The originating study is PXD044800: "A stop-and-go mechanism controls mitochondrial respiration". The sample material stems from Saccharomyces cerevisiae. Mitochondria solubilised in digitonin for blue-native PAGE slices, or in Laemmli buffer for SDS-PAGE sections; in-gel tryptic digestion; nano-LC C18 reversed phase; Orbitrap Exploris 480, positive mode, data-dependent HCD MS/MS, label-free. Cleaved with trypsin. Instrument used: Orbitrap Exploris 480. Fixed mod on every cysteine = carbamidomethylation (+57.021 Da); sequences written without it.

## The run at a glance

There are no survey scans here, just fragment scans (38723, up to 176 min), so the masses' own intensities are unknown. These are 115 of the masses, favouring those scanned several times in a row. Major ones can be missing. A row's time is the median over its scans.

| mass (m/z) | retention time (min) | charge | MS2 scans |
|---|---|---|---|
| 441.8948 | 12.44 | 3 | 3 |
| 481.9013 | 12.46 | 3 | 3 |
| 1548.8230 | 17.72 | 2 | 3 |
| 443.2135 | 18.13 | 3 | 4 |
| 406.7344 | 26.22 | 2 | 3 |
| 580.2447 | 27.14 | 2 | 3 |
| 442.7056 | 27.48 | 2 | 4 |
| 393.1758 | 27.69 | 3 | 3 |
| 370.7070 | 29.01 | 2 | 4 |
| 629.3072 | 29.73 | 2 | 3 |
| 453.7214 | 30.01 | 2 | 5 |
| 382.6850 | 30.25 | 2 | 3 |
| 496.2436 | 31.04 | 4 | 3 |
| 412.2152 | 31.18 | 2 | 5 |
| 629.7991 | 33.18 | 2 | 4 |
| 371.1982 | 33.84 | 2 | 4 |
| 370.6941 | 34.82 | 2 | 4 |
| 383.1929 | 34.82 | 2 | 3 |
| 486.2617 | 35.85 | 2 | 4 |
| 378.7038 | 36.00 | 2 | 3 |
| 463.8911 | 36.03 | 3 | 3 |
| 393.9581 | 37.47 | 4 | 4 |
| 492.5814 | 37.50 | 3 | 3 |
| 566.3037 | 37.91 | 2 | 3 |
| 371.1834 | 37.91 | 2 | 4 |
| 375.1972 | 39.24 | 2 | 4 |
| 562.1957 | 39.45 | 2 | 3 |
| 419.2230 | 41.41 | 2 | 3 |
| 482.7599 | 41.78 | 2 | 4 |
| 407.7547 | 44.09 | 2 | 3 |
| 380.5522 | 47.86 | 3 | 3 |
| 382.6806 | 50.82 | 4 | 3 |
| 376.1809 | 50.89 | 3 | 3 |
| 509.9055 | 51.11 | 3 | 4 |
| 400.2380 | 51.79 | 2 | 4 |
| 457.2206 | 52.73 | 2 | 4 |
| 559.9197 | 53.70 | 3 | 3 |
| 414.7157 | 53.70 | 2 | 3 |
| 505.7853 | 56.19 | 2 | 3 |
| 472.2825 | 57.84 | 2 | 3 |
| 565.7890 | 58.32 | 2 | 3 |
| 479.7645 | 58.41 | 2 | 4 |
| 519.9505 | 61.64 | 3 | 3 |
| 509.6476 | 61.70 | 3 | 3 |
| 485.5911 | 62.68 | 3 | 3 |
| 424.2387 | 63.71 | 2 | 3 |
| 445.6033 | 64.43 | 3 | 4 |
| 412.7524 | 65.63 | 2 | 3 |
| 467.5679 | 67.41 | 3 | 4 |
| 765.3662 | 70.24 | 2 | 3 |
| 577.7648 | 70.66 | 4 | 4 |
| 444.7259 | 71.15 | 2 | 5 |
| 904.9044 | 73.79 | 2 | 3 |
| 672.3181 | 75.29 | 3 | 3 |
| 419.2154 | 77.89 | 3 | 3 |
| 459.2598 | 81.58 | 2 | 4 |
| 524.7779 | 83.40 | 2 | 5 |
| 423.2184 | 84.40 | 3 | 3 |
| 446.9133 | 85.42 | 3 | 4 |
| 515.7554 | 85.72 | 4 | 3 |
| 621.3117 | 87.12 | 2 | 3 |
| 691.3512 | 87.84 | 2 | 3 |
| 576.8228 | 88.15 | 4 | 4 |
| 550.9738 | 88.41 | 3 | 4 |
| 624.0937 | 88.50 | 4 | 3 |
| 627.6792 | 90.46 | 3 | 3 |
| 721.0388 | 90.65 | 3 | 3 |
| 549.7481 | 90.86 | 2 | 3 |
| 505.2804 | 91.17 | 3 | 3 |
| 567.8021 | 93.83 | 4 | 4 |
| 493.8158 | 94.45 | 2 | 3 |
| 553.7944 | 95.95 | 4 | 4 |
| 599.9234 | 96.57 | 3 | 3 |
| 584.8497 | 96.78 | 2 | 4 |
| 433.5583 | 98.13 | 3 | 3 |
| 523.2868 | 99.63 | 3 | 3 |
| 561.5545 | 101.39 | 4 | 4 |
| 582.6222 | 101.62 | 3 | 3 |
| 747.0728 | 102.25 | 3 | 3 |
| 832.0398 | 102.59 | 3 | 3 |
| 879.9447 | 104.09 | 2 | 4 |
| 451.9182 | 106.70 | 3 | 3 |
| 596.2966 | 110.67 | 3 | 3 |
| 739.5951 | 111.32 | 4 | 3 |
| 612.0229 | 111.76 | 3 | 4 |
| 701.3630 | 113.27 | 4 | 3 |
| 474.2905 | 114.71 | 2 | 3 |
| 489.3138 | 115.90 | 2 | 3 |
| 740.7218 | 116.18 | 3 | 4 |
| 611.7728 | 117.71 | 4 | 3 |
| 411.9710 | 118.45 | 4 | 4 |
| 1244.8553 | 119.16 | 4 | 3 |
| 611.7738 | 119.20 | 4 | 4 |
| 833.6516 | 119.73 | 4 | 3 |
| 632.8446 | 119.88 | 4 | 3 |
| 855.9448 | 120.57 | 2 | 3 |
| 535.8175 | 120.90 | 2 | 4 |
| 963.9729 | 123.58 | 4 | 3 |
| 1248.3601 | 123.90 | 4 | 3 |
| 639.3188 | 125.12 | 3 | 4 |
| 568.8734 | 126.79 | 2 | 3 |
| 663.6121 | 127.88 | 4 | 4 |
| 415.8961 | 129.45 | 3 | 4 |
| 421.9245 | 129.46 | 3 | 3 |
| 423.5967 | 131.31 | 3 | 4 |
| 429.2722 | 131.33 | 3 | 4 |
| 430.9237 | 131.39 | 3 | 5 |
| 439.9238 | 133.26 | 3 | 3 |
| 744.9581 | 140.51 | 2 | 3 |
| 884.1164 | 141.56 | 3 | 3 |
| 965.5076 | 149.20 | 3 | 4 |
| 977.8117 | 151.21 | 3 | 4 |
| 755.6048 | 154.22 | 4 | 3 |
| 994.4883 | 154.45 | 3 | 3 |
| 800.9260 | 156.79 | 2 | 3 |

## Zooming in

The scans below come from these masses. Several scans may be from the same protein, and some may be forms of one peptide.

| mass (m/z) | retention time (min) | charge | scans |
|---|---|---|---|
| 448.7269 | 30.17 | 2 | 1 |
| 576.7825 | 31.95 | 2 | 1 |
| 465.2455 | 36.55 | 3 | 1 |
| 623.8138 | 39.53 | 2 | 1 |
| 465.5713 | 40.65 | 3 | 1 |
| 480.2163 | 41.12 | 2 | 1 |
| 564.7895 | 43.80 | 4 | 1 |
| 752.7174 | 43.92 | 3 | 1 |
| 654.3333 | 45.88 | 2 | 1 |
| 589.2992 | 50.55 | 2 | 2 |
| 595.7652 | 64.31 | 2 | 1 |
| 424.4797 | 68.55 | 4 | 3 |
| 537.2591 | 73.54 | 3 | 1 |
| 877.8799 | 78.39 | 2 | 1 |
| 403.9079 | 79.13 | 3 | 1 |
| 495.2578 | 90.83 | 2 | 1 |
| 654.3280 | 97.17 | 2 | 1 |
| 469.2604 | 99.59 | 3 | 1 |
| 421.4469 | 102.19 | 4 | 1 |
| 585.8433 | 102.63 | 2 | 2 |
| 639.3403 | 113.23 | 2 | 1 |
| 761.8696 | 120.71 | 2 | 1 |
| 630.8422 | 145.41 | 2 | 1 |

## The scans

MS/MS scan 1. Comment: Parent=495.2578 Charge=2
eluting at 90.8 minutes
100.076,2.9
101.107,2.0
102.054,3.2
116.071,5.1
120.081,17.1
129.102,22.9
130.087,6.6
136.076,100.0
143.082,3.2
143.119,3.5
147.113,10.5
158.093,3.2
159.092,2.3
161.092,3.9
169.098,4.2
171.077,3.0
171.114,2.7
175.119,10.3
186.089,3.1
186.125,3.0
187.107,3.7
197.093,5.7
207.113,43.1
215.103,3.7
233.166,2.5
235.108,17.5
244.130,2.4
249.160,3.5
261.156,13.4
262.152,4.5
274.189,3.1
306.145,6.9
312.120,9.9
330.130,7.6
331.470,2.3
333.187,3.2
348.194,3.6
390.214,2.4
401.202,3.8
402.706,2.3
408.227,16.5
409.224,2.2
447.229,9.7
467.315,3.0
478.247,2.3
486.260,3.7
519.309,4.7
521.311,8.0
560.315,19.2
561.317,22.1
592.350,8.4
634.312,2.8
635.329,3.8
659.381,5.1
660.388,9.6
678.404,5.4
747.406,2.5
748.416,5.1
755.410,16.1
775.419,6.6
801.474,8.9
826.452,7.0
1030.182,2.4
Candidate peptides: {"YAYAIFNK": "very strong"}
From: Cardiolipin-specific deacylase 1, mitochondrial (CLD1, P53264)
Assigned peaks: y_1 147.11, y_2 261.16, y_3 408.23, y_4 521.31, y_5 592.35, y_6 755.41, y_7 826.45, b_2 235.11, y_1-H2O 129.10, y_1-NH3 130.09, y_2-NH3 244.13, y_3-H2O 390.21, a_2 207.11, prec-H2O²⁺ 486.26, int. AYA 306.15, int. YAI 348.19, imm K 101.11, imm F 120.08, imm Y 136.08

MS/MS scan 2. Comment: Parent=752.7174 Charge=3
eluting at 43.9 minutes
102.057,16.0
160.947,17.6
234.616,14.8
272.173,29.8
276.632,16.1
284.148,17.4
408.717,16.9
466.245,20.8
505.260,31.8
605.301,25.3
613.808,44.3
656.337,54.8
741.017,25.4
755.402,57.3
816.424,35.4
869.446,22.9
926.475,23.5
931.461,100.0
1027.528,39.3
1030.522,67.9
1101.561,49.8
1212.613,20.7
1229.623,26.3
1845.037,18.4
Candidate peptides: {"REPTTAVNGTQAVDNNTSKPR": "very strong"}
From: Cytochrome oxidase assembly protein SHY1 (SHY1, P53266)
Assigned peaks: y_2 272.17, y_7 816.42, y_7²⁺ 408.72, y_8 931.46, y_9 1030.52, y_10 1101.56, y_11 1229.62, b_6 656.34, b_7 755.40, b_8 869.45, b_9 926.48, b_10 1027.53, b_12²⁺ 613.81, y_11-NH3 1212.61, b_4-H2O 466.25, b_5-H2O²⁺ 284.15, b_10-H2O²⁺ 505.26, b_12-NH3²⁺ 605.30

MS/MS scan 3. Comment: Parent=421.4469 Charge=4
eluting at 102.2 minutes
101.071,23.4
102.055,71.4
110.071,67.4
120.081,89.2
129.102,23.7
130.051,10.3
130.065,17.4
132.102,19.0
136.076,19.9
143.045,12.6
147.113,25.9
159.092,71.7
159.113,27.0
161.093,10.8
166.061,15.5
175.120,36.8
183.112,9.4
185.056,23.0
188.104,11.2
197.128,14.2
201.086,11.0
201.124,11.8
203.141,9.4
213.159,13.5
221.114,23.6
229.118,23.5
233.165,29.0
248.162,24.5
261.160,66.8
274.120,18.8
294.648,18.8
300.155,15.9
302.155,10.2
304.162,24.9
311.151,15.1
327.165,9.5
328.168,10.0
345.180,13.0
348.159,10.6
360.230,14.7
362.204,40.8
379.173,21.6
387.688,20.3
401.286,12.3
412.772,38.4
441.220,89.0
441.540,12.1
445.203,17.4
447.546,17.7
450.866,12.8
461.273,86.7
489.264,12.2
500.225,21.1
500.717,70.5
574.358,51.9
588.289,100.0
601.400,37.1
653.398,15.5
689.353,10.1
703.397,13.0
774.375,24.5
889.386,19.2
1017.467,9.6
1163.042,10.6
Candidate peptides: {"DNIHSVQDWFHER": "very strong"}
From: Cardiolipin-specific deacylase 1, mitochondrial (CLD1, P53264)
Assigned peaks: y_1 175.12, y_2 304.16, y_3 441.22, y_3²⁺ 221.11, y_4 588.29, y_4²⁺ 294.65, y_5 774.38, y_5²⁺ 387.69, y_6²⁺ 445.20, y_7 1017.47, y_10³⁺ 447.55, y_5-NH3²⁺ 379.17, y_7-H2O²⁺ 500.23, y_7-NH3²⁺ 500.72, imm Q 101.07, imm E 102.06, imm H 110.07, imm F 120.08, imm W 159.09
Probably mixed in: FLVEAELVNTK, charge 3, m/z 421.57; its peaks: y_1 147.11, y_2 248.16, b_2 261.16, b_3 360.23, y_3 362.20, y_4 461.27, y_5 574.36, b_6 689.35, y_6 703.40

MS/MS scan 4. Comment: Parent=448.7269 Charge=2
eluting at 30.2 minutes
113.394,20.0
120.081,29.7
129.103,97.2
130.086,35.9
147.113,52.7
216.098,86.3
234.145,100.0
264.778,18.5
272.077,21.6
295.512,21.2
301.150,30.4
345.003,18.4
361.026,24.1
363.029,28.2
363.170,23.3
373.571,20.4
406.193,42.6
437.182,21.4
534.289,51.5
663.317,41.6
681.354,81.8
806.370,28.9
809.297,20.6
Candidate peptides: {"TNFKGDSK": "very strong"}
From: Holocytochrome-c1 synthase (CYT2, Q00873)
Assigned peaks: y_1 147.11, y_2 234.15, y_4 406.19, y_5 534.29, y_6 681.35, b_2 216.10, b_3 363.17, b_6 663.32, y_1-H2O 129.10, y_1-NH3 130.09, int. KGD 301.15, imm F 120.08

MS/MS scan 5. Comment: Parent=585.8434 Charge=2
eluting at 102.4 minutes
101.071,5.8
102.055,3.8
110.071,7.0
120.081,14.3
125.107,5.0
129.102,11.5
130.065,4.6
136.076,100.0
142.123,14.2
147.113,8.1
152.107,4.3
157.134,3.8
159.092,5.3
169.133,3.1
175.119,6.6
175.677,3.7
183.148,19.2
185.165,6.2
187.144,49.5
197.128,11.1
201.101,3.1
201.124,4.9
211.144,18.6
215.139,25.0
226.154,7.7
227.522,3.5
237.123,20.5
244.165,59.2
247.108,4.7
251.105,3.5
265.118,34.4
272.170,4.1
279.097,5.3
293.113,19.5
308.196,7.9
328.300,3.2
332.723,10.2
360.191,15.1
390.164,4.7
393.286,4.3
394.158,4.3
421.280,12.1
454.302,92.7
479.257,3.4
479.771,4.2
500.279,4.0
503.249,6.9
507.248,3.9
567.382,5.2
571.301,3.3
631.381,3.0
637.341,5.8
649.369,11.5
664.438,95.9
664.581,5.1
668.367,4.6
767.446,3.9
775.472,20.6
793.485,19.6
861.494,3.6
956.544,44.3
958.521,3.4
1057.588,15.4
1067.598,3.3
Candidate peptides: {"LTYEPIPLPK": "very strong"}
From: Cytochrome oxidase assembly protein SHY1 (SHY1, P53266)
Assigned peaks: y_1 147.11, y_2 244.17, y_4 454.30, y_5 567.38, y_6 664.44, y_6²⁺ 332.72, y_7 793.49, y_8 956.54, y_9 1057.59, b_2 215.14, b_4 507.25, y_1-H2O 129.10, y_2-H2O 226.15, y_7-H2O 775.47, b_2-H2O 197.13, b_3-H2O 360.19, a_2 187.14, int. PI-CO 183.15, int. PI 211.14, int. TY-CO 237.12, int. TY-H2O 247.11, int. TY 265.12, int. YE 293.11, int. PIP 308.20, int. YEP 390.16, int. TYE 394.16, int. PIPL 421.28, int. YEPI 503.25, imm E 102.06, imm Y 136.08

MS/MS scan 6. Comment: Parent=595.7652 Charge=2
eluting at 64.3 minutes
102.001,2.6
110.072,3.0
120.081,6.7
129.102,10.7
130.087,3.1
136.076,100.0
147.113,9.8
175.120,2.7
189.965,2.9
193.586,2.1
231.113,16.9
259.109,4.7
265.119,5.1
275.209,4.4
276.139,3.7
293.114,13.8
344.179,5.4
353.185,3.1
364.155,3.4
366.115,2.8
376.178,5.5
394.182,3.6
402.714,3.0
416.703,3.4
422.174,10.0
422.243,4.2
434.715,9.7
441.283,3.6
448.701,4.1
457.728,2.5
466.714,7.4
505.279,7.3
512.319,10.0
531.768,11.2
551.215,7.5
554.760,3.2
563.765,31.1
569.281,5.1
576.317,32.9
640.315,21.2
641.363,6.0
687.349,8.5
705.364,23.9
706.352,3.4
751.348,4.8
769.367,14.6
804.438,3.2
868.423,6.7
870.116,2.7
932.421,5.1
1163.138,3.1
Candidate peptides: {"[Gln->pyro-Glu]-QFYEAM[Oxidation]M[Oxidation]KK": "very strong"}
From: Holocytochrome-c1 synthase (CYT2, Q00873)
Assigned peaks: y_1 147.11, y_2 275.21, y_3 422.24, y_4 569.28, y_5 640.32, y_6 769.37, y_7 932.42, y_7²⁺ 466.71, b_2 259.11, b_3 422.17, b_4 551.22, y_1-H2O 129.10, y_1-NH3 130.09, y_4-CH4SO 505.28, y_5-CH4SO 576.32, y_6-CH4SO 705.36, y_6-H2O 751.35, y_6-H2O²⁺ 376.18, y_7-CH4SO 868.42, y_7-CH4SO²⁺ 434.72, a_2 231.11, a_3 394.18, prec-CH4SO²⁺ 563.77, int. YE-CO 265.12, int. M[Oxidation]K 276.14, int. YE 293.11, int. AM[Oxidation]M[Oxidation] 366.12, imm F 120.08, imm Y 136.08

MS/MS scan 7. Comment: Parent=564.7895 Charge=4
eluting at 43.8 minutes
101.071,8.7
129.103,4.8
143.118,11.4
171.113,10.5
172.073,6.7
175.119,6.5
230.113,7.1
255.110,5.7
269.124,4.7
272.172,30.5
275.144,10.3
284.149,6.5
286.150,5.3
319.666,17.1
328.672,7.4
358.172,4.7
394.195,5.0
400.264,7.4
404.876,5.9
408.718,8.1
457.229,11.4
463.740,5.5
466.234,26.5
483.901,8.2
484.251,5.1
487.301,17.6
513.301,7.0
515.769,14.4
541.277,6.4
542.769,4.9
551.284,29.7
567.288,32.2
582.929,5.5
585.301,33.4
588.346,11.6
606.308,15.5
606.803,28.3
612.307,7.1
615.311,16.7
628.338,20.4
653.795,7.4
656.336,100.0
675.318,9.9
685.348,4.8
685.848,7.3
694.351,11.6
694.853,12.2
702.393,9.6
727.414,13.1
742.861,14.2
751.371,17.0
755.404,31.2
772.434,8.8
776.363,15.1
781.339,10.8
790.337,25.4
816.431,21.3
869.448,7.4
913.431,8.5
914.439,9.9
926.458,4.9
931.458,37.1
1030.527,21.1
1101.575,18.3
Same neutral mass as scan 2, at another charge and at about the same time. The peaks in common include scan 2's b_8, b_9, y_2, y_7, y_7²⁺, y_8, y_9 and y_10.
Candidate peptides: {"REPTTAVNGTQAVDNNTSKPR": "very strong"}
From: Cytochrome oxidase assembly protein SHY1 (SHY1, P53266)
Assigned peaks: y_1 175.12, y_2 272.17, y_3 400.26, y_4 487.30, y_5 588.35, y_6 702.39, y_7 816.43, y_7²⁺ 408.72, y_8 931.46, y_8²⁺ 466.23, y_9 1030.53, y_9²⁺ 515.77, y_10 1101.58, y_10²⁺ 551.28, y_11²⁺ 615.31, y_13²⁺ 694.35, y_14²⁺ 751.37, b_2 286.15, b_4 484.25, b_5 585.30, b_6 656.34, b_6²⁺ 328.67, b_7 755.40, b_8 869.45, b_9 926.46, b_9²⁺ 463.74, y_8-NH3 914.44, y_8-H2O²⁺ 457.23, y_10-NH3²⁺ 542.77, y_11-H2O²⁺ 606.31, y_11-NH3²⁺ 606.80, y_13-H2O²⁺ 685.35, y_14-NH3²⁺ 742.86, b_2-NH3 269.12, b_5-H2O 567.29, b_5-H2O²⁺ 284.15, b_6-H2O²⁺ 319.67, a_6 628.34, a_7 727.41, int. AV-CO 143.12, int. AV 171.11, int. NG 172.07, int. TQ 230.11, int. GTQA 358.17, imm Q 101.07, y_13-H2O²⁺ iso1 685.85, y_13²⁺ iso1 694.85

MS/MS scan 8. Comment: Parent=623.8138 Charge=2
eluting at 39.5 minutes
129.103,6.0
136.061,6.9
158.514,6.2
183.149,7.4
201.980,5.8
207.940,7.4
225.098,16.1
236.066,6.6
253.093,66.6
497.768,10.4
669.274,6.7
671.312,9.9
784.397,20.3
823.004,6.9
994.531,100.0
Candidate peptides: {"DHPIIEEHTR": "strong"}
From: Cytochrome oxidase assembly protein SHY1 (SHY1, P53266)
Assigned peaks: y_5 671.31, y_6 784.40, y_8 994.53, y_8²⁺ 497.77, b_2 253.09, a_2 225.10

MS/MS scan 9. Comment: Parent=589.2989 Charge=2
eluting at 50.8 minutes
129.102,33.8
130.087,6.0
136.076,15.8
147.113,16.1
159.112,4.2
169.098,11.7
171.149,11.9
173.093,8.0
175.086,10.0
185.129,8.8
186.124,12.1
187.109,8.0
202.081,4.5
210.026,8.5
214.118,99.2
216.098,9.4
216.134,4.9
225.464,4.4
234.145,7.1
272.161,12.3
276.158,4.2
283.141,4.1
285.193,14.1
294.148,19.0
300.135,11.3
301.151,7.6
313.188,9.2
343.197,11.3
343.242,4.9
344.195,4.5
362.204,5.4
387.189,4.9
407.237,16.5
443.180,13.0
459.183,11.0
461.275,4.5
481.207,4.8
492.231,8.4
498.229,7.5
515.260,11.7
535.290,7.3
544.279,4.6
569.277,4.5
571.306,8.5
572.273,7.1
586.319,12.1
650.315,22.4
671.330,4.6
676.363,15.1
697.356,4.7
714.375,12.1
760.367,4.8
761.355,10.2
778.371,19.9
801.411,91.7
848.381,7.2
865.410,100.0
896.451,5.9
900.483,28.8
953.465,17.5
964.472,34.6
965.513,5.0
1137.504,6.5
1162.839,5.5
Candidate peptides: {"GGVVSQDQLM[Oxidation]K": "very strong"}
From: Cytochrome oxidase assembly protein SHY1 (SHY1, P53266)
Assigned peaks: y_1 147.11, y_2 294.15, y_3 407.24, y_4 535.29, y_5 650.32, y_6 778.37, y_7 865.41, y_8 964.47, b_3 214.12, b_4 313.19, y_1-H2O 129.10, y_1-NH3 130.09, y_5-CH4SO 586.32, y_6-CH4SO 714.38, y_6-H2O 760.37, y_6-NH3 761.36, y_7-CH4SO 801.41, y_7-NH3 848.38, y_8-CH4SO 900.48, a_3 186.12, a_4 285.19, int. VS-CO 159.11, int. VS-H2O 169.10, int. VS 187.11, int. SQ 216.10, int. GVVS 343.20, int. SQDQ 459.18

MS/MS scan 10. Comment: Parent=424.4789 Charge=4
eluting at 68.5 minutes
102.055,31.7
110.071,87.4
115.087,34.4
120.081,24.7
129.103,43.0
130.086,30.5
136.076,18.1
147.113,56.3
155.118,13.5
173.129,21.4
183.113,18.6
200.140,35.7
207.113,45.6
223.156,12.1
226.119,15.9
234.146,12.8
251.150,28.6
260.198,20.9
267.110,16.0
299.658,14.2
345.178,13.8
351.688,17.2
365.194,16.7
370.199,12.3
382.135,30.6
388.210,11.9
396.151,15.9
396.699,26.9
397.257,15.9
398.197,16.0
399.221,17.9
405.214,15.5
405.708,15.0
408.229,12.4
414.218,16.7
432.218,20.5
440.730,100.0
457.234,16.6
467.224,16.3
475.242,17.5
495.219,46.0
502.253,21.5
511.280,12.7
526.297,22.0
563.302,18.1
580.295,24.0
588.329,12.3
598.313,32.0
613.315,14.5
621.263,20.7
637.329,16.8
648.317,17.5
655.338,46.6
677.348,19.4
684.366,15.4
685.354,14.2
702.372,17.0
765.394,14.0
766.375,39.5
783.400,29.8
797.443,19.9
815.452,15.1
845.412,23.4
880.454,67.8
Candidate peptides: {"NLHHLSLPQEEHLK": "very strong"}
From: Cytochrome oxidase assembly protein SHY1 (SHY1, P53266)
Assigned peaks: y_1 147.11, y_2 260.20, y_3 397.26, y_4 526.30, y_5 655.34, y_6 783.40, y_7 880.45, y_7²⁺ 440.73, b_3 365.19, b_4 502.25, b_6 702.37, b_6²⁺ 351.69, b_7 815.45, b_7²⁺ 408.23, y_1-H2O 129.10, y_1-NH3 130.09, y_5-H2O 637.33, y_6-H2O 765.39, y_6-NH3 766.38, y_7-NH3²⁺ 432.22, y_10-H2O²⁺ 588.33, b_5-NH3 598.31, b_5-NH3²⁺ 299.66, b_6-H2O 684.37, b_7-H2O 797.44, b_7-H2O²⁺ 399.22, a_2 200.14, int. LH-CO 223.16, int. PQ 226.12, int. LH 251.15, int. EH 267.11, int. LHH 388.21, int. EEH 396.15, int. HHLS 475.24, int. PQEEH 621.26, imm E 102.06, imm H 110.07

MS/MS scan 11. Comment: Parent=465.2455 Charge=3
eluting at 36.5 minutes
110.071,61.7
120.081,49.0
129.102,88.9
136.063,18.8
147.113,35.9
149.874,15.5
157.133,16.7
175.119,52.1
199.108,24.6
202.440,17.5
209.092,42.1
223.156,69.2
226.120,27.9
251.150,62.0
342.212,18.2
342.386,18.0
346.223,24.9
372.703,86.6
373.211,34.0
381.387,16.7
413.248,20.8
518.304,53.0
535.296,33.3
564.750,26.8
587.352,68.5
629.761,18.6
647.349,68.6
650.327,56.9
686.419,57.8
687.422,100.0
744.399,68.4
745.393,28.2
Candidate peptides: {"HILNGDPEQSKR": "very strong"}
From: Cardiolipin-specific deacylase 1, mitochondrial (CLD1, P53264)
Assigned peaks: y_1 175.12, y_4 518.30, y_5 647.35, y_6 744.40, y_6²⁺ 372.70, b_2 251.15, b_5 535.30, b_6 650.33, b_3-H2O 346.22, a_2 223.16, imm H 110.07

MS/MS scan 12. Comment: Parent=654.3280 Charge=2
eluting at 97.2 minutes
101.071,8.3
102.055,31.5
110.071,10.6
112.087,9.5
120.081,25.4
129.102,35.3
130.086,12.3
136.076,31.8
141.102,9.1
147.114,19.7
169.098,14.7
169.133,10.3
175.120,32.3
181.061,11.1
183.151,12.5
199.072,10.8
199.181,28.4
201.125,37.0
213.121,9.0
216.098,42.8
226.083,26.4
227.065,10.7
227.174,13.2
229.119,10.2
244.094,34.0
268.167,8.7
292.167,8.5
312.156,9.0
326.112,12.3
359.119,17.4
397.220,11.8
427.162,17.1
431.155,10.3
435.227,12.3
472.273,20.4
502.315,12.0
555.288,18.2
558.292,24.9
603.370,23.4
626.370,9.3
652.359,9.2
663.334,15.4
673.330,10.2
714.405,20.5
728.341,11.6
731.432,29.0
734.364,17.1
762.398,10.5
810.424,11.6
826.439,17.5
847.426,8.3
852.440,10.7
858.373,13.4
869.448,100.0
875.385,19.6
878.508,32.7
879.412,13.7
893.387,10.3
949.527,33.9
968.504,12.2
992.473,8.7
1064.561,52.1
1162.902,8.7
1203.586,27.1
Candidate peptides: {"NEDAFQTELLK": "very strong"}
From: Cardiolipin-specific deacylase 1, mitochondrial (CLD1, P53264)
Assigned peaks: y_1 147.11, y_4 502.32, y_5 603.37, y_6 731.43, y_7 878.51, y_8 949.53, y_9 1064.56, b_2 244.09, b_3 359.12, y_1-H2O 129.10, y_1-NH3 130.09, y_6-NH3 714.41, b_2-H2O 226.08, b_2-NH3 227.07, a_2 216.10, imm Q 101.07, imm E 102.06, imm F 120.08

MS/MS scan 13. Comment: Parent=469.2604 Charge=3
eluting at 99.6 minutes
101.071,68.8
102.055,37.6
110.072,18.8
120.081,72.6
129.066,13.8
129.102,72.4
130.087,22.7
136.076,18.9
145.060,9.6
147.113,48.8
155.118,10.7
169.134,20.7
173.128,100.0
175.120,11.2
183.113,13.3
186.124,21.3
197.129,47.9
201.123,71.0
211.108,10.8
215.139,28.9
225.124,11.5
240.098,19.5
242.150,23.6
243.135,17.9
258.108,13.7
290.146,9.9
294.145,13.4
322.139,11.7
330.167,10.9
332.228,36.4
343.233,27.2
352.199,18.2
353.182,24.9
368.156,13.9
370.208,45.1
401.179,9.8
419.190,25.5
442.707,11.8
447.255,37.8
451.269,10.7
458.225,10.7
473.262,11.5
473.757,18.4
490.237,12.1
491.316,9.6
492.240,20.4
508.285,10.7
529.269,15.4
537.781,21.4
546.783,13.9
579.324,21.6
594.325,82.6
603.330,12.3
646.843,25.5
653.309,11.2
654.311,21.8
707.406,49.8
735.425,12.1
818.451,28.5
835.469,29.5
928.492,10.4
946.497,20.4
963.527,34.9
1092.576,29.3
Candidate peptides: {"LSLEQQLFDGKK": "very strong"}
From: Cardiolipin-specific deacylase 1, mitochondrial (CLD1, P53264)
Assigned peaks: y_1 147.11, y_3 332.23, y_4 447.26, y_5 594.33, y_6 707.41, y_7 835.47, y_8 963.53, y_9 1092.58, y_9²⁺ 546.78, y_10²⁺ 603.33, y_11²⁺ 646.84, b_2 201.12, y_1-H2O 129.10, y_1-NH3 130.09, y_7-NH3 818.45, y_8-NH3 946.50, y_8-H2O²⁺ 473.26, y_8-NH3²⁺ 473.76, y_9-H2O²⁺ 537.78, b_2-H2O 183.11, a_2 173.13, int. GK 186.12, int. LE-CO 215.14, int. LE-H2O 225.12, int. EQ-H2O 240.10, int. QL 242.15, int. LE 243.14, int. EQ 258.11, int. SLE 330.17, int. QQL 370.21, int. SLEQ 458.23, imm Q 101.07, imm E 102.06, imm F 120.08

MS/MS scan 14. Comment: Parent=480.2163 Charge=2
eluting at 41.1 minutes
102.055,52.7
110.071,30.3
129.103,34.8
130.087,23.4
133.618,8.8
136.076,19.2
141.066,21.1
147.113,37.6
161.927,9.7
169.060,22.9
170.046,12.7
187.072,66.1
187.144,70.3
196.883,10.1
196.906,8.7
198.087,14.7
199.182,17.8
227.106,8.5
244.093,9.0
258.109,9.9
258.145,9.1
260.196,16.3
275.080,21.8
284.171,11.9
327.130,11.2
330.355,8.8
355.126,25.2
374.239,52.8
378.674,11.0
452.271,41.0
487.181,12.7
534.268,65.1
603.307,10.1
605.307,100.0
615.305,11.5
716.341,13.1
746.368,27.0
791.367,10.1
Candidate peptides: {"[Gln->pyro-Glu]-QGGEACGGIK": "very strong"}
From: Holocytochrome-c1 synthase (CYT2, Q00873)
Assigned peaks: y_1 147.11, y_2 260.20, y_4 374.24, y_5 534.27, y_6 605.31, y_8 791.37, b_2 169.06, b_4 355.13, y_1-H2O 129.10, y_1-NH3 130.09, y_7-H2O 716.34, a_2 141.07, a_3 198.09, a_4 327.13, int. GE 187.07, int. GGE 244.09, int. GEA 258.11, int. CGG 275.08, imm E 102.06

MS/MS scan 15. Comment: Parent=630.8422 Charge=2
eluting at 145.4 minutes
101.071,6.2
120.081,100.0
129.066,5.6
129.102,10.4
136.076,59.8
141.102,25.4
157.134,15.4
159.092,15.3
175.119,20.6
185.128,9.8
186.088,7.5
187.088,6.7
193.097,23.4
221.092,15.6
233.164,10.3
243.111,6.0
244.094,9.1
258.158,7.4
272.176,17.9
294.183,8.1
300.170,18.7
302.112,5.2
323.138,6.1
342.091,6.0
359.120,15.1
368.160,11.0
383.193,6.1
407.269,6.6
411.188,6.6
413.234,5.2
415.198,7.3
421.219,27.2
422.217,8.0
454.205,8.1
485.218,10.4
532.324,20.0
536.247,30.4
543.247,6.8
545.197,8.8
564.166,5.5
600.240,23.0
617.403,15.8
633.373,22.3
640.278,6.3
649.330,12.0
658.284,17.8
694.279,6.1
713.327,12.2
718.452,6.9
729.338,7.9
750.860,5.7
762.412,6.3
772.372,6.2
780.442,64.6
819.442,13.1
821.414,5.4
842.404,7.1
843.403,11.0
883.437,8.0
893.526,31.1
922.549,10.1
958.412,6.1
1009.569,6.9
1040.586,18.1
Candidate peptides: {"GYFLFTPFIR": "very strong"}
From: Cytochrome oxidase assembly protein SHY1 (SHY1, P53266)
Assigned peaks: y_1 175.12, y_4 532.32, y_5 633.37, y_6 780.44, y_7 893.53, y_8 1040.59, b_2 221.09, b_3 368.16, a_2 193.10, imm F 120.08, imm Y 136.08

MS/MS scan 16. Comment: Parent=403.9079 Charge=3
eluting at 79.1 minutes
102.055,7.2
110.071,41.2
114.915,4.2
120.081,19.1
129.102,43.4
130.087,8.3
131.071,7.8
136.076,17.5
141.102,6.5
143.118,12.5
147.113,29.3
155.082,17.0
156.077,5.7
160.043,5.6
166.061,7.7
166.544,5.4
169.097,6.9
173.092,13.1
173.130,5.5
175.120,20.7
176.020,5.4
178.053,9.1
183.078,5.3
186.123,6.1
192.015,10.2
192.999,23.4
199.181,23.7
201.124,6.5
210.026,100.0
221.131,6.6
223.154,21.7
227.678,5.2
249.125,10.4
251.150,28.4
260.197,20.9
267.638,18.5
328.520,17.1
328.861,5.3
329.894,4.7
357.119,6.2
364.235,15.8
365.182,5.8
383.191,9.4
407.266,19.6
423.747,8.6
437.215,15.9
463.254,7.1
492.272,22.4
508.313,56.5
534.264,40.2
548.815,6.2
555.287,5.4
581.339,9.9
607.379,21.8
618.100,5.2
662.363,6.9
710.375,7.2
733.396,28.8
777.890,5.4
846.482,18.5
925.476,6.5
Candidate peptides: {"ILHLAKPFDR": "very strong"}
From: Holocytochrome-c1 synthase (CYT2, Q00873)
Assigned peaks: y_1 175.12, y_3 437.22, y_4 534.26, y_4²⁺ 267.64, y_5 662.36, y_6 733.40, y_7 846.48, y_7²⁺ 423.75, y_8²⁺ 492.27, y_8³⁺ 328.52, y_9²⁺ 548.82, b_3 364.24, a_2 199.18, imm H 110.07, imm F 120.08

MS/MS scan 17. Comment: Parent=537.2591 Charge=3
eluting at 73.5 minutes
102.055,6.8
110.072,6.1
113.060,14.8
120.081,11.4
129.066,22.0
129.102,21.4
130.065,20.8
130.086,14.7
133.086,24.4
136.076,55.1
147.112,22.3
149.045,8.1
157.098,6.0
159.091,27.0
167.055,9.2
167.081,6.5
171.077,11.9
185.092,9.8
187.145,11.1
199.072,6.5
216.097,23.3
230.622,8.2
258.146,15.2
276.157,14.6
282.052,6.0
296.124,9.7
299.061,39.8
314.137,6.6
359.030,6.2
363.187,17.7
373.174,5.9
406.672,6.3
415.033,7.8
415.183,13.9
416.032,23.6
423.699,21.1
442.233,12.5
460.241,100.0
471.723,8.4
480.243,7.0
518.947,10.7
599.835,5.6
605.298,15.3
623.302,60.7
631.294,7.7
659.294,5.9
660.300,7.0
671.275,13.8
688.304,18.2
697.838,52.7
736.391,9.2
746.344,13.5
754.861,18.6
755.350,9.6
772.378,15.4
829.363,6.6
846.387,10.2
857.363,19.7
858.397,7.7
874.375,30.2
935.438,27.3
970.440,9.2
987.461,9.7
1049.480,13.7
Candidate peptides: {"TNSDRNWIYPSEK": "very strong"}
From: Holocytochrome-c1 synthase (CYT2, Q00873)
Assigned peaks: y_1 147.11, y_2 276.16, y_3 363.19, y_4 460.24, y_4²⁺ 230.62, y_5 623.30, y_6 736.39, y_11²⁺ 697.84, y_12²⁺ 754.86, b_2 216.10, b_6 688.30, b_7 874.38, b_8 987.46, y_1-H2O 129.10, y_1-NH3 130.09, y_2-H2O 258.15, y_4-H2O 442.23, y_5-H2O 605.30, y_12-NH3²⁺ 746.34, b_2-NH3 199.07, b_6-NH3 671.28, b_7-NH3 857.36, b_8-NH3 970.44, b_11-NH3²⁺ 659.29, a_6 660.30, a_7 846.39, int. PS-CO 157.10, int. PS-H2O 167.08, int. PS 185.09, int. PSE-H2O 296.12, int. PSE 314.14, imm E 102.06, imm Y 136.08, imm W 159.09

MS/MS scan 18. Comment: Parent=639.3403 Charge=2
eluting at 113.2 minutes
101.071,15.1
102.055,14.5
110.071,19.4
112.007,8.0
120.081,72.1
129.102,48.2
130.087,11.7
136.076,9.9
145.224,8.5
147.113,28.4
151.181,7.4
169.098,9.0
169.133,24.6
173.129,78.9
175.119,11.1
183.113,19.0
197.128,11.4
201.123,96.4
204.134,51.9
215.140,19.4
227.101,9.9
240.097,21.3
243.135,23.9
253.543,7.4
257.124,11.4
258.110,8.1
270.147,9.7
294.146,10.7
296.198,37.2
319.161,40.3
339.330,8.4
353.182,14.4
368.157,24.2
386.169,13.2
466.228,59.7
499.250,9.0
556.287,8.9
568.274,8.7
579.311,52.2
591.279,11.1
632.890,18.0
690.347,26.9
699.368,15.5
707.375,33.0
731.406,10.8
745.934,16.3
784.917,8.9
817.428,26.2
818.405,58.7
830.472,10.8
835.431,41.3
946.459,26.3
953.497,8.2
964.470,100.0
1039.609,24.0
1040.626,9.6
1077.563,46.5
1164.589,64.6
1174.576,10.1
Compared with scan 13, the neutral mass is about 128.09 Da lighter. The peaks in common include that scan's b_2 and y_1. Shifted by that mass: scan 13's y_3 to 204.13 (y_2 here), y_4 to 319.16 (y_3 here), y_5 to 466.23 (y_4 here), y_6 to 579.31 (y_5 here), y_7 to 707.38 (y_6 here).
Candidate peptides: {"LSLEQQLFDGK": "very strong"}
From: Cardiolipin-specific deacylase 1, mitochondrial (CLD1, P53264)
Assigned peaks: y_1 147.11, y_2 204.13, y_3 319.16, y_4 466.23, y_5 579.31, y_6 707.38, y_7 835.43, y_8 964.47, y_9 1077.56, y_10 1164.59, b_2 201.12, b_6 699.37, y_1-H2O 129.10, y_1-NH3 130.09, y_6-NH3 690.35, y_7-H2O 817.43, y_7-NH3 818.41, y_8-H2O 946.46, b_2-H2O 183.11, b_3-H2O 296.20, a_2 173.13, int. LE-CO 215.14, int. EQ-H2O 240.10, int. LE 243.14, int. QQ 257.12, int. EQ 258.11, int. EQQ-H2O 368.16, int. EQQ 386.17, int. LEQQ 499.25, imm Q 101.07, imm E 102.06, imm F 120.08

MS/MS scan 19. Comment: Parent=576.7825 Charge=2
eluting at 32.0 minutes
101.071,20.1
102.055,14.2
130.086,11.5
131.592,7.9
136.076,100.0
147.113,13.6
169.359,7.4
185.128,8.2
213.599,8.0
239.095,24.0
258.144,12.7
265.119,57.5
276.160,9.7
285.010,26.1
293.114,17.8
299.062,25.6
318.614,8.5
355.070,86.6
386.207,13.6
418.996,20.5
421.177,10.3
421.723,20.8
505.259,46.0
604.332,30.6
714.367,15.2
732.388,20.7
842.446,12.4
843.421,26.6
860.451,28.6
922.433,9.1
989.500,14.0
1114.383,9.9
Candidate peptides: {"YEQQVTQQ[Deamidated]K": "strong", "YEQQVTQ[Deamidated]QK": "very weak"}
Localization is not certain.
From: Cytochrome c oxidase assembly protein COX14 (COX14, P39103)
Assigned peaks (best match): y_1 147.11, y_2 276.16, y_4 505.26, y_5 604.33, y_6 732.39, y_7 860.45, y_8 989.50, b_2 293.11, b_3 421.18, y_1-NH3 130.09, y_2-H2O 258.14, y_3-H2O 386.21, y_6-H2O 714.37, y_7-H2O 842.45, y_7-NH3 843.42, y_7-H2O²⁺ 421.72, a_2 265.12, imm Q 101.07, imm E 102.06, imm Y 136.08

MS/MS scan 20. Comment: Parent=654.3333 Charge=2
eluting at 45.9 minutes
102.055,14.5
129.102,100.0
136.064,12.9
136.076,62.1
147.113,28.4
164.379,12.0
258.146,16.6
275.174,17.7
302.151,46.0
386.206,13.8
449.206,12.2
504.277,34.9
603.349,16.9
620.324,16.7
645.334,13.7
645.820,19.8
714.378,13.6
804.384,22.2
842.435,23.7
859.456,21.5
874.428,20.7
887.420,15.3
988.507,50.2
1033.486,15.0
Candidate peptides: {"[Formyl]-KYEQQVTQQK": "moderate"}
From: Cytochrome c oxidase assembly protein COX14 (COX14, P39103), if the peptide is right
Assigned peaks: y_1 147.11, y_2 275.17, y_4 504.28, y_5 603.35, y_7 859.46, y_8 988.51, b_3 449.21, b_6 804.38, b_8 1033.49, y_2-NH3 258.15, y_3-NH3 386.21, y_6-NH3 714.38, y_7-NH3 842.44, b_2-H2O 302.15, b_7-H2O 887.42, a_1 129.10, prec-H2O²⁺ 645.33, prec-NH3²⁺ 645.82, imm E 102.06, imm Y 136.08

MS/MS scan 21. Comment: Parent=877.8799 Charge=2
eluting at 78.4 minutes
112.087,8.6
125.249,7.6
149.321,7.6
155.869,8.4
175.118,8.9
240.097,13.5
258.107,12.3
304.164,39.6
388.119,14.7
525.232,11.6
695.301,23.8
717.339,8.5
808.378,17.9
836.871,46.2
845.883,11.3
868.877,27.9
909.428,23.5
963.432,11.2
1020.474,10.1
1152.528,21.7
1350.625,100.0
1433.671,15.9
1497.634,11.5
Candidate peptides: {"QEM[Oxidation]PTDQTIEFDER": "very strong"}
From: Cytochrome oxidase assembly protein SHY1 (SHY1, P53266)
Assigned peaks: y_1 175.12, y_2 304.16, y_5 695.30, y_6 808.38, y_7 909.43, y_9 1152.53, y_11 1350.63, y_12 1497.63, b_2 258.11, y_8-NH3 1020.47, b_2-H2O 240.10, b_3-NH3 388.12, prec-CH4SO²⁺ 845.88, prec-H2O²⁺ 868.88, imm R-NH3 112.09

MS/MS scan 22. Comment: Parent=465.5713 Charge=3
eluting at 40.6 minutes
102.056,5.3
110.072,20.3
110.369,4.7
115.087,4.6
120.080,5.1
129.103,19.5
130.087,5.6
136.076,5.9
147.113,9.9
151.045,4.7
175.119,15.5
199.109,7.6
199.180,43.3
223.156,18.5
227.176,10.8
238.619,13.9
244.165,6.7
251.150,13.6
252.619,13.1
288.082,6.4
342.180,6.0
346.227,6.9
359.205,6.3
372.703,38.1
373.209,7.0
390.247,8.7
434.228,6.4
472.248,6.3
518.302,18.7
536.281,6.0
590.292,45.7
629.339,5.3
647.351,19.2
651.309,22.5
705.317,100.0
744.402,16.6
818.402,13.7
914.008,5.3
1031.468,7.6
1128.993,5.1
Relative to scan 11, this peptide measures about 0.98 Da heavier. The peaks in common include scan 11's b_2, y_1, y_4, y_5, y_6 and y_6²⁺. Moved by the same mass: scan 11's b_5 to 536.28, b_6 to 651.31.
Candidate peptides: {"HILN[Deamidated]GDPEQSKR": "strong"}
From: Cardiolipin-specific deacylase 1, mitochondrial (CLD1, P53264)
Assigned peaks: y_1 175.12, y_3 390.25, y_4 518.30, y_5 647.35, y_6 744.40, y_6²⁺ 372.70, y_9 1031.47, b_2 251.15, b_5 536.28, b_6 651.31, y_5-H2O 629.34, b_3-H2O 346.23, a_2 223.16, int. N[Deamidated]GD 288.08, imm E 102.06, imm H 110.07

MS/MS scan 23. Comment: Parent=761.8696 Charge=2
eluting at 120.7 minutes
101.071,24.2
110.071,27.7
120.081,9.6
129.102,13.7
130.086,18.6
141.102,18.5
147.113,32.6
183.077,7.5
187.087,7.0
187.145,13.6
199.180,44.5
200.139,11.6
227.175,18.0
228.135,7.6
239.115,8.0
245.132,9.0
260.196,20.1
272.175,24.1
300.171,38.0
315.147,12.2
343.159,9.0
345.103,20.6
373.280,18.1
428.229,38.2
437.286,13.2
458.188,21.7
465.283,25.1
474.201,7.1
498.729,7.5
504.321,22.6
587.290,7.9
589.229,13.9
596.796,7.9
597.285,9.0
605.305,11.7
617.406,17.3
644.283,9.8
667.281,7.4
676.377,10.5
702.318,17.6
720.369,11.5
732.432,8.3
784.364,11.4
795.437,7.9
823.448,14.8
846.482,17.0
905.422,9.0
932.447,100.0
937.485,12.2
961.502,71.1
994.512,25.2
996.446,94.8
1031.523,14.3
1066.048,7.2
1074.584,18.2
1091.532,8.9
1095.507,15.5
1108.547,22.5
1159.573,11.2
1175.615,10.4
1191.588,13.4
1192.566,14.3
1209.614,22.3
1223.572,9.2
Candidate peptides: {"LWQVPDIYDM[Oxidation]AR": "strong"}
From: Cytochrome oxidase assembly protein SHY1 (SHY1, P53266)
Assigned peaks: y_6 784.36, y_8 996.45, y_8²⁺ 498.73, y_9 1095.51, y_10 1223.57, b_2 300.17, b_3 428.23, y_6-CH4SO 720.37, y_8-CH4SO 932.45, y_9-CH4SO 1031.52, y_10-CH4SO 1159.57, a_2 272.18, imm Q 101.07
Probably mixed in: IITHPNFNGNTLDNDIMLIK, charge 3, m/z 761.73; its peaks: y_1 147.11, b_2 227.18, y_2 260.20, y_3 373.28, b_4 465.28, y_4 504.32, y_5 617.41, b_6 676.38, y_6 732.43, b_7 823.45, b_8 937.49, y_8 961.50, b_9 994.51, y_9 1074.58, b_10 1108.55

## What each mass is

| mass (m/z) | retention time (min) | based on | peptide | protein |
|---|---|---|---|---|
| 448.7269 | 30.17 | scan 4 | TNFKGDSK | CYT2 |
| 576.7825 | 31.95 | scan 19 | YEQQVTQQ[Deamidated]K (site uncertain) | COX14 |
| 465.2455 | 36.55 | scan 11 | HILNGDPEQSKR | CLD1 |
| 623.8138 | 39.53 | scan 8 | DHPIIEEHTR | SHY1 |
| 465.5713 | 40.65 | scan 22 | HILN[Deamidated]GDPEQSKR | CLD1 |
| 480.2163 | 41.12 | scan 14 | [Gln->pyro-Glu]-QGGEACGGIK | CYT2 |
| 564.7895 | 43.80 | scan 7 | REPTTAVNGTQAVDNNTSKPR | SHY1 |
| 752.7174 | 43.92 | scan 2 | REPTTAVNGTQAVDNNTSKPR | SHY1 |
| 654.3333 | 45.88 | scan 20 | [Formyl]-KYEQQVTQQK (uncertain) | COX14, if the peptide is right |
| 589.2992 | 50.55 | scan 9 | GGVVSQDQLM[Oxidation]K | SHY1 |
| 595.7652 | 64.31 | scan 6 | [Gln->pyro-Glu]-QFYEAM[Oxidation]M[Oxidation]KK | CYT2 |
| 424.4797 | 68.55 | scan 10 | NLHHLSLPQEEHLK | SHY1 |
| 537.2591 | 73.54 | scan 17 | TNSDRNWIYPSEK | CYT2 |
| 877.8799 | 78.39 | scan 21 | QEM[Oxidation]PTDQTIEFDER | SHY1 |
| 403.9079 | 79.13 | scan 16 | ILHLAKPFDR | CYT2 |
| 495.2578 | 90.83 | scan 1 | YAYAIFNK | CLD1 |
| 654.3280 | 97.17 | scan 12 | NEDAFQTELLK | CLD1 |
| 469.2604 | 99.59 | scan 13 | LSLEQQLFDGKK | CLD1 |
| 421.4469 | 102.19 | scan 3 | DNIHSVQDWFHER | CLD1 |
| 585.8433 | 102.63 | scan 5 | LTYEPIPLPK | SHY1 |
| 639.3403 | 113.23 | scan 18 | LSLEQQLFDGK | CLD1 |
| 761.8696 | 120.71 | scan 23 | LWQVPDIYDM[Oxidation]AR | SHY1 |
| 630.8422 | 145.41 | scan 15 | GYFLFTPFIR | SHY1 |

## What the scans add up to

- Scans 1, 3, 11, 12, 13, 18 and 22: 6 peptides of Cardiolipin-specific deacylase 1, mitochondrial (CLD1, P53264). These scans cover residues 85-95, 195-207, 317-328, 335-342 and 362-373 of its 445 residues.
- Scans 2, 5, 7, 8, 9, 10, 15, 21 and 23: 8 peptides of Cytochrome oxidase assembly protein SHY1 (SHY1, P53266). These scans cover residues 109-118, 157-166, 191-204, 229-240, 257-266, 284-304, 307-320 and 369-379 of its 389 residues.
- Scans 4, 6, 14, 16 and 17: 5 peptides of Holocytochrome-c1 synthase (CYT2, Q00873). These scans cover residues 72-93, 127-136, 138-145 and 157-166 of its 224 residues.